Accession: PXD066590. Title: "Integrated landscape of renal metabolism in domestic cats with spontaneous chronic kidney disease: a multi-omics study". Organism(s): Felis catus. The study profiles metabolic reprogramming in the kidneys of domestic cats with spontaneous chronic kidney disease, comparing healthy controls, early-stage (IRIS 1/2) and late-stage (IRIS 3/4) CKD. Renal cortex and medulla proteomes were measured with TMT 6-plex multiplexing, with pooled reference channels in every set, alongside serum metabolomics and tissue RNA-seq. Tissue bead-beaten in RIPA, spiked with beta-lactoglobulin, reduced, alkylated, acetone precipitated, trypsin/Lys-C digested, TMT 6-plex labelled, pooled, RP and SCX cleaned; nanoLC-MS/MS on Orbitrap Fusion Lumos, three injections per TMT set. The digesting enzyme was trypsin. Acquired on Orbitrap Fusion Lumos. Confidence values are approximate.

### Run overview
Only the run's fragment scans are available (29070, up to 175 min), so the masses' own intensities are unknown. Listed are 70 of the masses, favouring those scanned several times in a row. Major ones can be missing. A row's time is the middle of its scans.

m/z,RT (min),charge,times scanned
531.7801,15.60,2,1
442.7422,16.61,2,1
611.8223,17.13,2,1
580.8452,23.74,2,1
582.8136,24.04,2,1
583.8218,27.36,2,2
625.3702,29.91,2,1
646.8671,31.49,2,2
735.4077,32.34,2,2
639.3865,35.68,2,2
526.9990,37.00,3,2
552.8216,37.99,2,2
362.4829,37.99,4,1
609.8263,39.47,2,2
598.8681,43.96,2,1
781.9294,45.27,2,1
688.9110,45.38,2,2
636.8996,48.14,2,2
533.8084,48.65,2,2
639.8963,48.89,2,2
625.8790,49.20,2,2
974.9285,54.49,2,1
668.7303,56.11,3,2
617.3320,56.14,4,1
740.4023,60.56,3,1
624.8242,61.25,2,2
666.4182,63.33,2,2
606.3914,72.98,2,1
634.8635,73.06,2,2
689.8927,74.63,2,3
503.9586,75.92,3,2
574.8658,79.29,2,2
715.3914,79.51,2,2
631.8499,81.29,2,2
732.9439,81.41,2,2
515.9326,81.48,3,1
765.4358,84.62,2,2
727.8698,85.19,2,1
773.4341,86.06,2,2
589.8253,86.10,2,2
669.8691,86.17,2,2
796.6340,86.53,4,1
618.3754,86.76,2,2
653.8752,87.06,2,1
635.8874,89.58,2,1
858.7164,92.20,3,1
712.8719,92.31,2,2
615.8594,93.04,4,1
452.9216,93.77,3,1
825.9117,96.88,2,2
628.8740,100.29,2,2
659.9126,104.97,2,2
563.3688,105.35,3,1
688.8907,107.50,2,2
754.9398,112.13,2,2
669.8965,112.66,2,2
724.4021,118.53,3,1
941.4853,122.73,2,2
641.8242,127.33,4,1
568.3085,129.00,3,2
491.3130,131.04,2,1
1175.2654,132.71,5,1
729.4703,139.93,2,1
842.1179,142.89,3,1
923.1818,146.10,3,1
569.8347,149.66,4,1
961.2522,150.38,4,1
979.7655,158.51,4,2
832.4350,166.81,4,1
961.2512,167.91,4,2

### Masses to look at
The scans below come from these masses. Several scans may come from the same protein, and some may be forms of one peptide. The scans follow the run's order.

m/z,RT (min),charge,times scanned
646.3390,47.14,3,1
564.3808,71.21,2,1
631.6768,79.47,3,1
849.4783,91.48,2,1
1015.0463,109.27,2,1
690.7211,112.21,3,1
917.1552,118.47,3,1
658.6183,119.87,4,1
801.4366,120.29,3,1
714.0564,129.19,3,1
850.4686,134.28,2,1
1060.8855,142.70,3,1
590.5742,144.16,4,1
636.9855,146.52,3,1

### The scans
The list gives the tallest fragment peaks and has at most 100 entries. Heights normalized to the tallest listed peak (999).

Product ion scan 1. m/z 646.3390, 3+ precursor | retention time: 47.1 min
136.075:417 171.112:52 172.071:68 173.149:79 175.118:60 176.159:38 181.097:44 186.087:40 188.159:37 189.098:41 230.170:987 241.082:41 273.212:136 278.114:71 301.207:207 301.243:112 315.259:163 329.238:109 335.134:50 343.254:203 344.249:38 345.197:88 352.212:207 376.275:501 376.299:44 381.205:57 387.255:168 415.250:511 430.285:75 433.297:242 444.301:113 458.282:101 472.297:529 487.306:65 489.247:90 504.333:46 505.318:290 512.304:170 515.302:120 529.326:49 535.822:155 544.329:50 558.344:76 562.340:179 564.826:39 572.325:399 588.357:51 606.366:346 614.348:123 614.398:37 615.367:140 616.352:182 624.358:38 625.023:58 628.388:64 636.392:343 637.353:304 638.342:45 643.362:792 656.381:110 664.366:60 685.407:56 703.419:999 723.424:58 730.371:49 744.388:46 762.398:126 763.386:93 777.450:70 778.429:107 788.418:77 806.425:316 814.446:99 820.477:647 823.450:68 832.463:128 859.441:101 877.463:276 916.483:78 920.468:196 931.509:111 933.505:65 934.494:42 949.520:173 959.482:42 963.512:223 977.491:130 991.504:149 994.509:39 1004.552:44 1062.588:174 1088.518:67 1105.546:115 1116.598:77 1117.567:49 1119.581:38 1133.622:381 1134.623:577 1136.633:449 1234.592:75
Peak identities: 376.275 -> y1, 505.318 -> y2, 606.366 -> y3, 703.419 -> y4, 352.212 -> y4^2+, 832.463 -> y5, 345.197 -> b1, 458.282 -> b2, 572.325 -> b3, 643.362 -> b4, 806.425 -> b5, 920.468 -> b6, 977.491 -> b7, 1105.546 -> b8, 1234.592 -> b9, 487.306 -> y2-H2O, 588.357 -> y3-H2O, 685.407 -> y4-H2O, 814.446 -> y5-H2O, 788.418 -> b5-H2O, 959.482 -> b7-H2O, 1088.518 -> b8-NH3, 430.285 -> a2, 544.329 -> a3, 615.367 -> a4, 778.429 -> a5, 335.134 -> internal YNG, 136.075 -> Y immonium, 230.170 -> tag ion
Candidates, best first:
1. [TMT6plex]-DINAYNGQEPTEK[TMT6plex] (confidence 0.99)
Source protein: Peroxiredoxin-6 (PRDX6, A0ABI7WE97)

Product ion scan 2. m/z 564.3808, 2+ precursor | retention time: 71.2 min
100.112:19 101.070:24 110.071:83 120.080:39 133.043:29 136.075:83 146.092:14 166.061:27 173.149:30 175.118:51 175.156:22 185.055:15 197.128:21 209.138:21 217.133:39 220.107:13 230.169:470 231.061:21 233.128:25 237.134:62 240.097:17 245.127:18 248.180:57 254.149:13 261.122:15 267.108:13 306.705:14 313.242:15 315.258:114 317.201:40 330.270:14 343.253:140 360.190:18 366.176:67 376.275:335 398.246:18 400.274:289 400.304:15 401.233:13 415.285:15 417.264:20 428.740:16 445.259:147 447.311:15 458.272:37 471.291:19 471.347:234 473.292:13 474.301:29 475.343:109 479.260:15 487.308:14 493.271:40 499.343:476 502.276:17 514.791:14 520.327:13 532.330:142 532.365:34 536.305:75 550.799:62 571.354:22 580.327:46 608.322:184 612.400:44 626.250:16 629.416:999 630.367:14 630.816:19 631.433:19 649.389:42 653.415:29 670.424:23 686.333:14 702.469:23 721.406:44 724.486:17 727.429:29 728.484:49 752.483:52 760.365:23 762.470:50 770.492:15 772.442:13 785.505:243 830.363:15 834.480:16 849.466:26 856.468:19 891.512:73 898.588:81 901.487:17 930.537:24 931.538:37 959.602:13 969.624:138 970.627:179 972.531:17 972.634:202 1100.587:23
Peak identities: 376.275 -> y1, 475.343 -> y2, 532.365 -> y3, 629.416 -> y4, 728.484 -> y5, 785.505 -> y6, 343.253 -> b1, 400.274 -> b2, 499.343 -> b3, 653.415 -> b5, 752.483 -> b6, 315.258 -> a1, 471.347 -> a3, 724.486 -> a6, 197.128 -> internal VP, 254.149 -> internal GVP, 230.169 -> tag ion
Candidates, best first:
1. [TMT6plex]-IGVPGVK[TMT6plex] (confidence 0.99)
Source protein: PDZ domain-containing protein (AHNAK, A0ABI8ARC1)

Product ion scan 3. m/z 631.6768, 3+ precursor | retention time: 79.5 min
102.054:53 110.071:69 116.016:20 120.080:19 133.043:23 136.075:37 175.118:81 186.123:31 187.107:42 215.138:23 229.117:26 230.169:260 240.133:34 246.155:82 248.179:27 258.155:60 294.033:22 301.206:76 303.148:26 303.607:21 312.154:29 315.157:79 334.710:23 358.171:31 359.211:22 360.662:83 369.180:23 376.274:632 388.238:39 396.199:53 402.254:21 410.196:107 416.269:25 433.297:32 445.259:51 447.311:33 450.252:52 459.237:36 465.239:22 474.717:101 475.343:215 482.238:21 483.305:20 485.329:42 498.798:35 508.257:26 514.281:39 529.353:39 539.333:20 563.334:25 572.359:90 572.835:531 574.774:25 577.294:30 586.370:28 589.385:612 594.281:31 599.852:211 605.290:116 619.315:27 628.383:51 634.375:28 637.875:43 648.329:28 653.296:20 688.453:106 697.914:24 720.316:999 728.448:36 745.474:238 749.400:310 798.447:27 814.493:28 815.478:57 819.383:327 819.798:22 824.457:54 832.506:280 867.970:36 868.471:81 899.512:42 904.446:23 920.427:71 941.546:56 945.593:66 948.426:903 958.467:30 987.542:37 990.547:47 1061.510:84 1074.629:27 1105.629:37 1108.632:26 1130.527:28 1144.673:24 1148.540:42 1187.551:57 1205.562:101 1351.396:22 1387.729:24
Peak identities: 376.274 -> y1, 475.343 -> y2, 589.385 -> y3, 688.453 -> y4, 745.474 -> y5, 832.506 -> y6, 945.593 -> y7, 1074.629 -> y8, 301.206 -> b1, 388.238 -> b2, 445.259 -> b3, 605.290 -> b4, 720.316 -> b5, 819.383 -> b6, 948.426 -> b7, 1061.510 -> b8, 1148.540 -> b9, 1205.562 -> b10, 572.359 -> y3-NH3, 728.448 -> y5-NH3, 814.493 -> y6-H2O, 815.478 -> y6-NH3, 1130.527 -> b9-H2O, 1187.551 -> b10-H2O, 577.294 -> a4, 920.427 -> a7, 229.117 -> internal VE, 358.171 -> internal SGVN, 102.054 -> E immonium, 133.043 -> C(cam) immonium, 230.169 -> tag ion
Candidates, best first:
1. [TMT6plex]-ASGC[Carbamidomethyl]DVELSGVNVK[TMT6plex] (confidence 0.99)
Source protein: PDZ domain-containing protein (AHNAK, A0ABI8ARC1)

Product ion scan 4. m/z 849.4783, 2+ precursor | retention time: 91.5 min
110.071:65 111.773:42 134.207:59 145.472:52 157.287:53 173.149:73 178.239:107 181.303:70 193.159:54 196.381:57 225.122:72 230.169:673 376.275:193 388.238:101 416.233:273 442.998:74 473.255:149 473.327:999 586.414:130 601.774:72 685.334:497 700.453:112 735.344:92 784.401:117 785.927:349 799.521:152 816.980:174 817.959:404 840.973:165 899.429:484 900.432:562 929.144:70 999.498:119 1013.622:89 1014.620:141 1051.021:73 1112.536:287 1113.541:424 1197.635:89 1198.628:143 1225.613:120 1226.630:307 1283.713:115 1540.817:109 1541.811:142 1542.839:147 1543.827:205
Peak identities: 376.275 -> y1, 473.327 -> y2, 586.414 -> y3, 700.453 -> y4, 799.521 -> y5, 1013.622 -> y7, 416.233 -> b2, 473.255 -> b3, 685.334 -> b5, 784.401 -> b6, 899.429 -> b7, 1112.536 -> b9, 1225.613 -> b10, 388.238 -> a2, 1197.635 -> a10, 230.169 -> tag ion
Candidates, best first:
1. [TMT6plex]-GEGPDVDVNLPK[TMT6plex] (confidence 0.99)
Source protein: PDZ domain-containing protein (AHNAK, A0ABI8ARC1)

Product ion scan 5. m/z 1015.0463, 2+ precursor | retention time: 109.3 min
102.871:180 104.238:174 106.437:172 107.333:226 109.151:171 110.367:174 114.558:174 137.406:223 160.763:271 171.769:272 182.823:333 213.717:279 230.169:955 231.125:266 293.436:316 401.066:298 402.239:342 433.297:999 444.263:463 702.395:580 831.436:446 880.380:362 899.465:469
Peak identities: 433.297 -> y2, 702.395 -> y5, 831.436 -> y6, 444.263 -> b2, 899.465 -> b7, 230.169 -> tag ion
Candidates, best first:
1. [TMT6plex]-VDVSGPDVSIEGPDGK[TMT6plex] (confidence 0.90)
Source protein: PDZ domain-containing protein (AHNAK, A0ABI8ARC1)

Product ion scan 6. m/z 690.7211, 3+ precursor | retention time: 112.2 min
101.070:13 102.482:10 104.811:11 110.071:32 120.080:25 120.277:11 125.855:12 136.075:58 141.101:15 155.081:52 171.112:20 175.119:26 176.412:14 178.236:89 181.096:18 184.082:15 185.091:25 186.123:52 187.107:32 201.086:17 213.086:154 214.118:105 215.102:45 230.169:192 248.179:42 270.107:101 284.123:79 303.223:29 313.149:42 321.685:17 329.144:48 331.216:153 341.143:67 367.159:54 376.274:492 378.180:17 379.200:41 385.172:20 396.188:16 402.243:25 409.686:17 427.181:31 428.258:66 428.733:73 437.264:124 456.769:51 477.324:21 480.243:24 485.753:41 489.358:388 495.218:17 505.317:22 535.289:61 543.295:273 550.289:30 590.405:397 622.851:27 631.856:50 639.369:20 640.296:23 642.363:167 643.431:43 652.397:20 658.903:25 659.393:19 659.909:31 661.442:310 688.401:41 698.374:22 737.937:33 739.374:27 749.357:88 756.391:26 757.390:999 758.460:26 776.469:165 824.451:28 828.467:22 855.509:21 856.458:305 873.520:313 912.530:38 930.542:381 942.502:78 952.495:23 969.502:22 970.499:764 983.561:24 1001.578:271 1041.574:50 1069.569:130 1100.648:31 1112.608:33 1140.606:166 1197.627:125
Peak identities: 376.274 -> y1, 489.358 -> y2, 590.405 -> y3, 661.442 -> y4, 776.469 -> y5, 873.520 -> y6, 437.264 -> y6^2+, 930.542 -> y7, 1001.578 -> y8, 1100.648 -> y9, 331.216 -> b1, 543.295 -> b3, 642.363 -> b4, 757.390 -> b5, 856.458 -> b6, 970.499 -> b7, 1069.569 -> b8, 1140.606 -> b9, 1197.627 -> b10, 643.431 -> y4-H2O, 758.460 -> y5-H2O, 855.509 -> y6-H2O, 428.258 -> y6-H2O^2+, 912.530 -> y7-H2O, 456.769 -> y7-H2O^2+, 983.561 -> y8-H2O, 739.374 -> b5-H2O, 952.495 -> b7-H2O, 303.223 -> a1, 828.467 -> a6, 942.502 -> a7, 1041.574 -> a8, 1112.608 -> a9, 155.081 -> internal GP, 171.112 -> internal VA, 185.091 -> internal PD-CO, 186.123 -> internal VN-CO, 187.107 -> internal DV-CO, 213.086 -> internal PD, 214.118 -> internal VN, 215.102 -> internal DV, 270.107 -> internal GPD, 284.123 -> internal PDA, 329.144 -> internal DVN, 341.143 -> internal AGPD, 385.172 -> internal PDAT, 427.181 -> internal PDVD, 230.169 -> tag ion
Candidates, best first:
1. [TMT6plex]-TPDVDVNVAGPDATLK[TMT6plex] (confidence 0.99)
Source protein: PDZ domain-containing protein (AHNAK, A0ABI8ARC1)

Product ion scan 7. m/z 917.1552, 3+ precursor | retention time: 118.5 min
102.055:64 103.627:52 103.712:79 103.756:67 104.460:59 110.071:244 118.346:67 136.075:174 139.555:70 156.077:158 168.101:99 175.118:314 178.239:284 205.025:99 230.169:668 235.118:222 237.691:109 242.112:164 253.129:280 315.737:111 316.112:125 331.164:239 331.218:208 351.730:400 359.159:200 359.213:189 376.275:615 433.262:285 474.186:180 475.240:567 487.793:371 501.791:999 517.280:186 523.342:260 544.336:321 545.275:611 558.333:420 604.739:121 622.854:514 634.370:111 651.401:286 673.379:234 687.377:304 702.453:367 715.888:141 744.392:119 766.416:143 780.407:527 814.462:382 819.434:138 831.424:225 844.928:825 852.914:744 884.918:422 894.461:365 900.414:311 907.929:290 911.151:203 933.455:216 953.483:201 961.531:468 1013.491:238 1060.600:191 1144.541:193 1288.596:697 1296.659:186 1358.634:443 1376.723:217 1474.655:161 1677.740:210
Peak identities: 376.275 -> y1, 523.342 -> y2, 651.401 -> y3, 814.462 -> y4, 961.531 -> y5, 1060.600 -> y6, 702.453 -> b2, 351.730 -> b2^2+, 433.262 -> b3^2+, 501.791 -> b4^2+, 558.333 -> b5^2+, 622.854 -> b6^2+, 687.377 -> b7^2+, 715.888 -> b8^2+, 780.407 -> b9^2+, 844.928 -> b10^2+, 894.461 -> b11^2+, 634.370 -> y3-NH3, 911.151 -> precursor-NH3^3+, 316.112 -> internal EEG, 102.055 -> E immonium, 110.071 -> H immonium, 136.075 -> Y immonium, 230.169 -> tag ion
Candidates, best first:
1. [TMT6plex]-K[TMT6plex]DYHIEEGEEVFYQFK[TMT6plex] selected as M+1 (confidence 0.99)
Source protein: 3-hydroxyanthranilate 3,4-dioxygenase (HAAO, A0ABI7XLV2)

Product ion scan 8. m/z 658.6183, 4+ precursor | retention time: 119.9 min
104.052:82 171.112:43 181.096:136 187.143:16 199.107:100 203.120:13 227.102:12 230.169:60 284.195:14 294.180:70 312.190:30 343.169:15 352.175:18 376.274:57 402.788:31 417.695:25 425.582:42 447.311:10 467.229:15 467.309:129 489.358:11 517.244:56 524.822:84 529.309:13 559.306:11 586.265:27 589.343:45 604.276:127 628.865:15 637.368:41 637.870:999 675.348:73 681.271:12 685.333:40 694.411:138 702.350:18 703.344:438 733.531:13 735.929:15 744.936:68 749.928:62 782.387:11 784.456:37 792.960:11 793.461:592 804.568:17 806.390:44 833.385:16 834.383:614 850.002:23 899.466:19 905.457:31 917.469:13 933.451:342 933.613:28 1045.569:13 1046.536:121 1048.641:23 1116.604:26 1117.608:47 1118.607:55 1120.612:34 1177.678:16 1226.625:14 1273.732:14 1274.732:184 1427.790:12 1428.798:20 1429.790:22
Peak identities: 376.274 -> y1, 733.531 -> y2, 804.568 -> y3, 402.788 -> y3^2+, 933.613 -> y4, 467.309 -> y4^2+, 1048.641 -> y5, 524.822 -> y5^2+, 1177.678 -> y6, 589.343 -> y6^2+, 1274.732 -> y7, 637.870 -> y7^2+, 425.582 -> y7^3+, 694.411 -> y8^2+, 744.936 -> y9^2+, 793.461 -> y10^2+, 529.309 -> y10^3+, 850.002 -> y11^2+, 517.244 -> b3, 604.276 -> b4, 703.344 -> b5, 834.383 -> b6, 933.451 -> b7, 1046.536 -> b8, 628.865 -> y7-H2O^2+, 735.929 -> y9-H2O^2+, 784.456 -> y10-H2O^2+, 586.265 -> b4-H2O, 685.333 -> b5-H2O, 1226.625 -> b10-H2O, 675.348 -> a5, 806.390 -> a6, 905.457 -> a7, 171.112 -> internal PT-CO, 181.096 -> internal PT-H2O, 199.107 -> internal PT, 227.102 -> internal PE, 294.180 -> internal LPT-H2O, 312.190 -> internal LPT, 899.466 -> internal PEDEAK[TMT6plex], 104.052 -> M immonium, 230.169 -> tag ion
Candidates, best first:
1. [TMT6plex]-DGDSVMVLPTIPEDEAK[TMT6plex]K[TMT6plex] (confidence 0.99)
Source protein: Peroxiredoxin-6 (PRDX6, A0ABI7WE97)

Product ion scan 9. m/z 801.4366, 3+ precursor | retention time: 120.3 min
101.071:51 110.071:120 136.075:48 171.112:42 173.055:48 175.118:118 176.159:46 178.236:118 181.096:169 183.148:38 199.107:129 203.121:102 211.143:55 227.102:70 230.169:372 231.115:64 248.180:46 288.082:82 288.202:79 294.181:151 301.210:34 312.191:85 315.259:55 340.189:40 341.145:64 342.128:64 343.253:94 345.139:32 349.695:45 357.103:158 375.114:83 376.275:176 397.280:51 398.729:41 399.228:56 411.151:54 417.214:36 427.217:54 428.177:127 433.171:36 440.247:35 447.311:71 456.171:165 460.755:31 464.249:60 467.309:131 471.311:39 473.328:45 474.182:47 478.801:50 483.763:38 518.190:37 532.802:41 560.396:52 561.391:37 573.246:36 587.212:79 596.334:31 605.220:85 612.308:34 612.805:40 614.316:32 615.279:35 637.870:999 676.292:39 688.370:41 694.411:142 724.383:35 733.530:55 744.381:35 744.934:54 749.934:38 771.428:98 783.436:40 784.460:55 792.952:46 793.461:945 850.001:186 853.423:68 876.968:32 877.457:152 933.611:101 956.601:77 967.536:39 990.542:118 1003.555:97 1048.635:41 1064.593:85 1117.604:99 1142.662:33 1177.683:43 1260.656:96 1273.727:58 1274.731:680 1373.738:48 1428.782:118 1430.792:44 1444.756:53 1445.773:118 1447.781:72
Compared with scan 8, the neutral mass is about 229.16 Da lighter. Recurring here: scan 8's y5, y6, y7, y7^2+, y8^2+, y9^2+, y10^2+ and y11^2+. Moved by the same mass: that scan's b3 to 288.082, b4 to 375.114, b5 to 474.182, b6 to 605.220.
Peak identities: 376.275 -> y1, 733.530 -> y2, 933.611 -> y4, 467.309 -> y4^2+, 1048.635 -> y5, 1177.683 -> y6, 1274.731 -> y7, 637.870 -> y7^2+, 694.411 -> y8^2+, 744.934 -> y9^2+, 793.461 -> y10^2+, 850.001 -> y11^2+, 173.055 -> b2, 288.082 -> b3, 375.114 -> b4, 474.182 -> b5, 605.220 -> b6, 784.460 -> y10-H2O^2+, 357.103 -> b4-H2O, 456.171 -> b5-H2O, 587.212 -> b6-H2O, 171.112 -> internal PT-CO, 181.096 -> internal PT-H2O, 183.148 -> internal LP-CO, 199.107 -> internal PT, 203.121 -> internal VM-CO, 211.143 -> internal LP, 227.102 -> internal PE, 231.115 -> internal VM, 294.181 -> internal LPT-H2O, 312.191 -> internal LPT, 340.189 -> internal IPE, 342.128 -> internal PED, 417.214 -> internal SVMV, 433.171 -> internal DSVM, 230.169 -> tag ion
Candidates, best first:
1. DGDSVMVLPTIPEDEAK[TMT6plex]K[TMT6plex] (confidence 0.99)
Source protein: Peroxiredoxin-6 (PRDX6, A0ABI7WE97)

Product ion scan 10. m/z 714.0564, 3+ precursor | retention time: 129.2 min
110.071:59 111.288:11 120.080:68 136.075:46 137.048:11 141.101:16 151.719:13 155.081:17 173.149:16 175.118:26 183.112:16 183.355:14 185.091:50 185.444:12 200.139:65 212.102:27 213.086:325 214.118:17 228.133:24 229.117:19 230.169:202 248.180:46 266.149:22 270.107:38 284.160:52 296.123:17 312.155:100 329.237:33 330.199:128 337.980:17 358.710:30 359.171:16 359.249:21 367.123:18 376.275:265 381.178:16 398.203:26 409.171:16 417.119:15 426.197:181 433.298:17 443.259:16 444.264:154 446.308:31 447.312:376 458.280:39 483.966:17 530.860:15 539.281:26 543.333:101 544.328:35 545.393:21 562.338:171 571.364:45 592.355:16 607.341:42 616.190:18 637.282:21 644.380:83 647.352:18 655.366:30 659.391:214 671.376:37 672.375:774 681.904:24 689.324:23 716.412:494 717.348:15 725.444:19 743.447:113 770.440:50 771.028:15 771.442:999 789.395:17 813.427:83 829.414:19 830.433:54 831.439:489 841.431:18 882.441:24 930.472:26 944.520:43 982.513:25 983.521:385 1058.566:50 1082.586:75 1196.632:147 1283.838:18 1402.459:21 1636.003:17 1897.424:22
Peak identities: 376.275 -> y1, 447.312 -> y2, 562.338 -> y3, 659.391 -> y4, 330.199 -> y4^2+, 716.412 -> y5, 358.710 -> y5^2+, 831.439 -> y6, 944.520 -> y7, 1058.566 -> y8, 329.237 -> b1, 444.264 -> b2, 543.333 -> b3, 672.375 -> b4, 771.442 -> b5, 983.521 -> b7, 1082.586 -> b8, 1196.632 -> b9, 359.249 -> y1-NH3, 544.328 -> y3-H2O, 813.427 -> y6-H2O, 644.380 -> a4, 743.447 -> a5, 155.081 -> internal GP, 185.091 -> internal PD-CO, 200.139 -> internal NI-CO, 213.086 -> internal PD, 214.118 -> internal VN, 228.133 -> internal NI, 229.117 -> internal VE, 270.107 -> internal DGP, 312.155 -> internal VPD, 426.197 -> internal PDVN, 539.281 -> internal PDVNI, 230.169 -> tag ion
Candidates, best first:
1. [TMT6plex]-VDVEVPDVNIDGPDAK[TMT6plex] (confidence 0.99)
Source protein: PDZ domain-containing protein (AHNAK, A0ABI8ARC1)

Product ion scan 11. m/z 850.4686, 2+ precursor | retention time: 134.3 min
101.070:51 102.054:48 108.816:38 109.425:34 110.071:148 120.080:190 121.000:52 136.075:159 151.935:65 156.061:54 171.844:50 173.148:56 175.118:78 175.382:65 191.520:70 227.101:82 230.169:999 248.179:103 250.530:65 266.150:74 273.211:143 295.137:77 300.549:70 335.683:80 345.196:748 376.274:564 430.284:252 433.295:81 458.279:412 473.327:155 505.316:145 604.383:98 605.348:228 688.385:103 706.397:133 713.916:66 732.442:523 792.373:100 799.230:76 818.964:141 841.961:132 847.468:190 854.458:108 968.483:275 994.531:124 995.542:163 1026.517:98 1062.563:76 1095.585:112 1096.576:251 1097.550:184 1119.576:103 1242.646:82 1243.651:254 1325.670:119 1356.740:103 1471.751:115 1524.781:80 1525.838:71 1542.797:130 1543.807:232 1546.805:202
Peak identities: 376.274 -> y1, 505.316 -> y2, 604.383 -> y3, 732.442 -> y5, 847.468 -> y6, 994.531 -> y7, 1095.585 -> y8, 1242.646 -> y9, 345.196 -> b1, 458.279 -> b2, 605.348 -> b3, 706.397 -> b4, 968.483 -> b6, 688.385 -> b4-H2O, 430.284 -> a2, 102.054 -> E immonium, 120.080 -> F immonium, 230.169 -> tag ion
Candidates, best first:
1. [TMT6plex]-DIFTFDGAVEK[TMT6plex] (confidence 0.99)
Source protein: Leukocyte surface antigen CD47 (CD47, A0ABI7XAG4)

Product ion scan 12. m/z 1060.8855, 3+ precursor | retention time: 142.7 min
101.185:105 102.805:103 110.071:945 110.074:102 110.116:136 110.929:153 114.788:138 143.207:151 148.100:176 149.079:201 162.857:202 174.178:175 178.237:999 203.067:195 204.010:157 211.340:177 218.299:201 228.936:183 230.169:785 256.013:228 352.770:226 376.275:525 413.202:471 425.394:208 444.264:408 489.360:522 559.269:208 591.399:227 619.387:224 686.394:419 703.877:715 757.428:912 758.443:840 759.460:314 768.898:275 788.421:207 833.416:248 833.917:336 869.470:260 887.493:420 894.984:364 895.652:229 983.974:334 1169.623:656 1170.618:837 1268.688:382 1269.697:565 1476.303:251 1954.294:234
Peak identities: 376.275 -> y1, 489.360 -> y2, 887.493 -> y6, 444.264 -> b2, 686.394 -> b4, 757.428 -> b5, 1169.623 -> b9, 1268.688 -> b10, 768.898 -> b12^2+, 833.416 -> b13^2+, 413.202 -> internal PSLD, 110.071 -> H immonium, 230.169 -> tag ion, 833.917 -> b13^2+ 13C, 1170.618 -> b9 13C, 1269.697 -> b10 13C
Candidates, best first:
1. [TMT6plex]-VDLEAPSLDVHMESPDINVEGPDIK[TMT6plex] selected as M+3 (confidence 0.90)
Source protein: PDZ domain-containing protein (AHNAK, A0ABI8ARC1)

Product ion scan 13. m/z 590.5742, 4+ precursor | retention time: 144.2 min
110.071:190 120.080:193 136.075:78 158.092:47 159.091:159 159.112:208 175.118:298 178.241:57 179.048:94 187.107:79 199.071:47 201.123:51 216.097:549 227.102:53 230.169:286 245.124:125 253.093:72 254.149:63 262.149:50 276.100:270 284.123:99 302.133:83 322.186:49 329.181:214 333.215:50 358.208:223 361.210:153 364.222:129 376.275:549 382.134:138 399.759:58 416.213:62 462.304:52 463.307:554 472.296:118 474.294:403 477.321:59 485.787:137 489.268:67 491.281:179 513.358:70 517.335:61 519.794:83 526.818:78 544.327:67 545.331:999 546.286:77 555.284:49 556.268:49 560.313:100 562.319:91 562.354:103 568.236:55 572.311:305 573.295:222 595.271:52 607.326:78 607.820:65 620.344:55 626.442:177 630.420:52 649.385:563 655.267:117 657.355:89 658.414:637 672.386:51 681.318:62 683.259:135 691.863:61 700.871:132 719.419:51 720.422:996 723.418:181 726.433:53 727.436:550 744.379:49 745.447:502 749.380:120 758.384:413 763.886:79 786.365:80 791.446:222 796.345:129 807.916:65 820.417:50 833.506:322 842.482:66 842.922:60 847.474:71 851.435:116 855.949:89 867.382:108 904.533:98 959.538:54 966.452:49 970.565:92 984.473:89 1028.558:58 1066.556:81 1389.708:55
Peak identities: 376.275 -> y1, 463.307 -> y2, 649.385 -> y3, 720.422 -> y4, 833.506 -> y5, 970.565 -> y6, 485.787 -> y6^2+, 607.820 -> y8^2+, 657.355 -> y9^2+, 700.871 -> y10^2+, 758.384 -> y11^2+, 807.916 -> y12^2+, 851.435 -> y13^2+, 361.210 -> b1, 474.294 -> b2, 545.331 -> b3, 658.414 -> b4, 745.447 -> b5, 959.538 -> b7, 1389.708 -> b11, 763.886 -> b12^2+, 855.949 -> b14^2+, 691.863 -> y10-H2O^2+, 749.380 -> y11-H2O^2+, 842.922 -> y13-NH3^2+, 727.436 -> b5-H2O, 1028.558 -> b8-H2O, 333.215 -> a1, 517.335 -> a3, 630.420 -> a4, 159.112 -> internal SV-CO, 187.107 -> internal SV, 201.123 -> internal LS, 253.093 -> internal DH, 284.123 -> internal SVD-H2O, 302.133 -> internal SVD, 322.186 -> internal HLA, 382.134 -> internal EDH, 110.071 -> H immonium, 159.091 -> W immonium, 230.169 -> tag ion
Candidates, best first:
1. [TMT6plex]-MIALSVDSVEDHLAWSK[TMT6plex] (confidence 0.99)
Source protein: Peroxiredoxin-6 (PRDX6, A0ABI7WE97)

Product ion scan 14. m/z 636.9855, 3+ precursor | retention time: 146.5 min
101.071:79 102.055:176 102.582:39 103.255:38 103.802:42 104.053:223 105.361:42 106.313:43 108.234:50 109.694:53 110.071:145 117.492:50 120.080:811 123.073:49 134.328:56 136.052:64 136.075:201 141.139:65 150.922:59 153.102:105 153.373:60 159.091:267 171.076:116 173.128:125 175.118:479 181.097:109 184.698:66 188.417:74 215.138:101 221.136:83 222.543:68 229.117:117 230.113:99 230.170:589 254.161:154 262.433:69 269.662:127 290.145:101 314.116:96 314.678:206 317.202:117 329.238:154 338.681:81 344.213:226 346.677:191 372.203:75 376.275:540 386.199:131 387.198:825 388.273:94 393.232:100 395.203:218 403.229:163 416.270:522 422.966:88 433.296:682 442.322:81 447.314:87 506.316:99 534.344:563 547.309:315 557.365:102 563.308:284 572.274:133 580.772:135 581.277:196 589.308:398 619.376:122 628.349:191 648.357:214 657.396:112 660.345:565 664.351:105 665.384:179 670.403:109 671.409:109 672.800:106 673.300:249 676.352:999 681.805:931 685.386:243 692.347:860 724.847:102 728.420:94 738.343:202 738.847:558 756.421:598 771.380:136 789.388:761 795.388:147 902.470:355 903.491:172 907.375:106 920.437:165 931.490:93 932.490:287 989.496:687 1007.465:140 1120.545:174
Peak identities: 175.118 -> y1, 290.145 -> y2, 403.229 -> y3, 589.308 -> y4, 660.345 -> y5, 902.470 -> y7, 989.496 -> y8, 317.202 -> b1, 416.270 -> b2, 563.308 -> b3, 692.347 -> b4, 920.437 -> b6, 1007.465 -> b7, 1120.545 -> b8, 386.199 -> y3-NH3, 628.349 -> b4-CH4SO, 388.273 -> a2, 664.351 -> a4, 102.055 -> E immonium, 104.053 -> M immonium, 159.091 -> W immonium, 230.170 -> tag ion
Candidates, best first:
1. [TMT6plex]-SVM[Oxidation]EPMSLEAWLDR (confidence 0.75)
2. [TMT6plex]-SVMEPM[Oxidation]SLEAWLDR (confidence 0.20)
The doubt is over which residue is modified.
Source protein: 3-hydroxyanthranilate 3,4-dioxygenase (HAAO, A0ABI7XLV2)

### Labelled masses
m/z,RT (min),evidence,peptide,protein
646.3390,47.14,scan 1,[TMT6plex]-DINAYNGQEPTEK[TMT6plex],PRDX6
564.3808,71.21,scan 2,[TMT6plex]-IGVPGVK[TMT6plex],AHNAK
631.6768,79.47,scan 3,[TMT6plex]-ASGC[Carbamidomethyl]DVELSGVNVK[TMT6plex],AHNAK
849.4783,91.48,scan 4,[TMT6plex]-GEGPDVDVNLPK[TMT6plex],AHNAK
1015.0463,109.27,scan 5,[TMT6plex]-VDVSGPDVSIEGPDGK[TMT6plex],AHNAK
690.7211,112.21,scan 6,[TMT6plex]-TPDVDVNVAGPDATLK[TMT6plex],AHNAK
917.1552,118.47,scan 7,[TMT6plex]-K[TMT6plex]DYHIEEGEEVFYQFK[TMT6plex] selected as M+1,HAAO
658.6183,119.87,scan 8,[TMT6plex]-DGDSVMVLPTIPEDEAK[TMT6plex]K[TMT6plex],PRDX6
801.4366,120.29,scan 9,DGDSVMVLPTIPEDEAK[TMT6plex]K[TMT6plex],PRDX6
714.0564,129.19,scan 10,[TMT6plex]-VDVEVPDVNIDGPDAK[TMT6plex],AHNAK
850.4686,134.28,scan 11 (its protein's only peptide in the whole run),[TMT6plex]-DIFTFDGAVEK[TMT6plex],CD47 (rests on one peptide)
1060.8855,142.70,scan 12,[TMT6plex]-VDLEAPSLDVHMESPDINVEGPDIK[TMT6plex] selected as M+3,AHNAK
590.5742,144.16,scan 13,[TMT6plex]-MIALSVDSVEDHLAWSK[TMT6plex],PRDX6
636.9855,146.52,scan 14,[TMT6plex]-SVM[Oxidation]EPMSLEAWLDR (site uncertain),HAAO

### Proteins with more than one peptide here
- Scans 1, 8, 9 and 13: 3 peptides of Peroxiredoxin-6 (PRDX6, A0ABI7WE97). These scans cover residues 90-119 and 205-222 of its 246 residues.
- Scans 2, 3, 4, 5, 6, 10 and 12: 7 peptides of PDZ domain-containing protein (AHNAK, A0ABI8ARC1). These scans cover residues 783-798, 1416-1431, 2122-2133, 4807-4831, 4917-4932, 5100-5106 and 5369-5382 of its 5751 residues.
- Scans 7 and 14: 2 peptides of 3-hydroxyanthranilate 3,4-dioxygenase (HAAO, A0ABI7XLV2). These scans cover residues 44-59 and 176-189 of its 261 residues.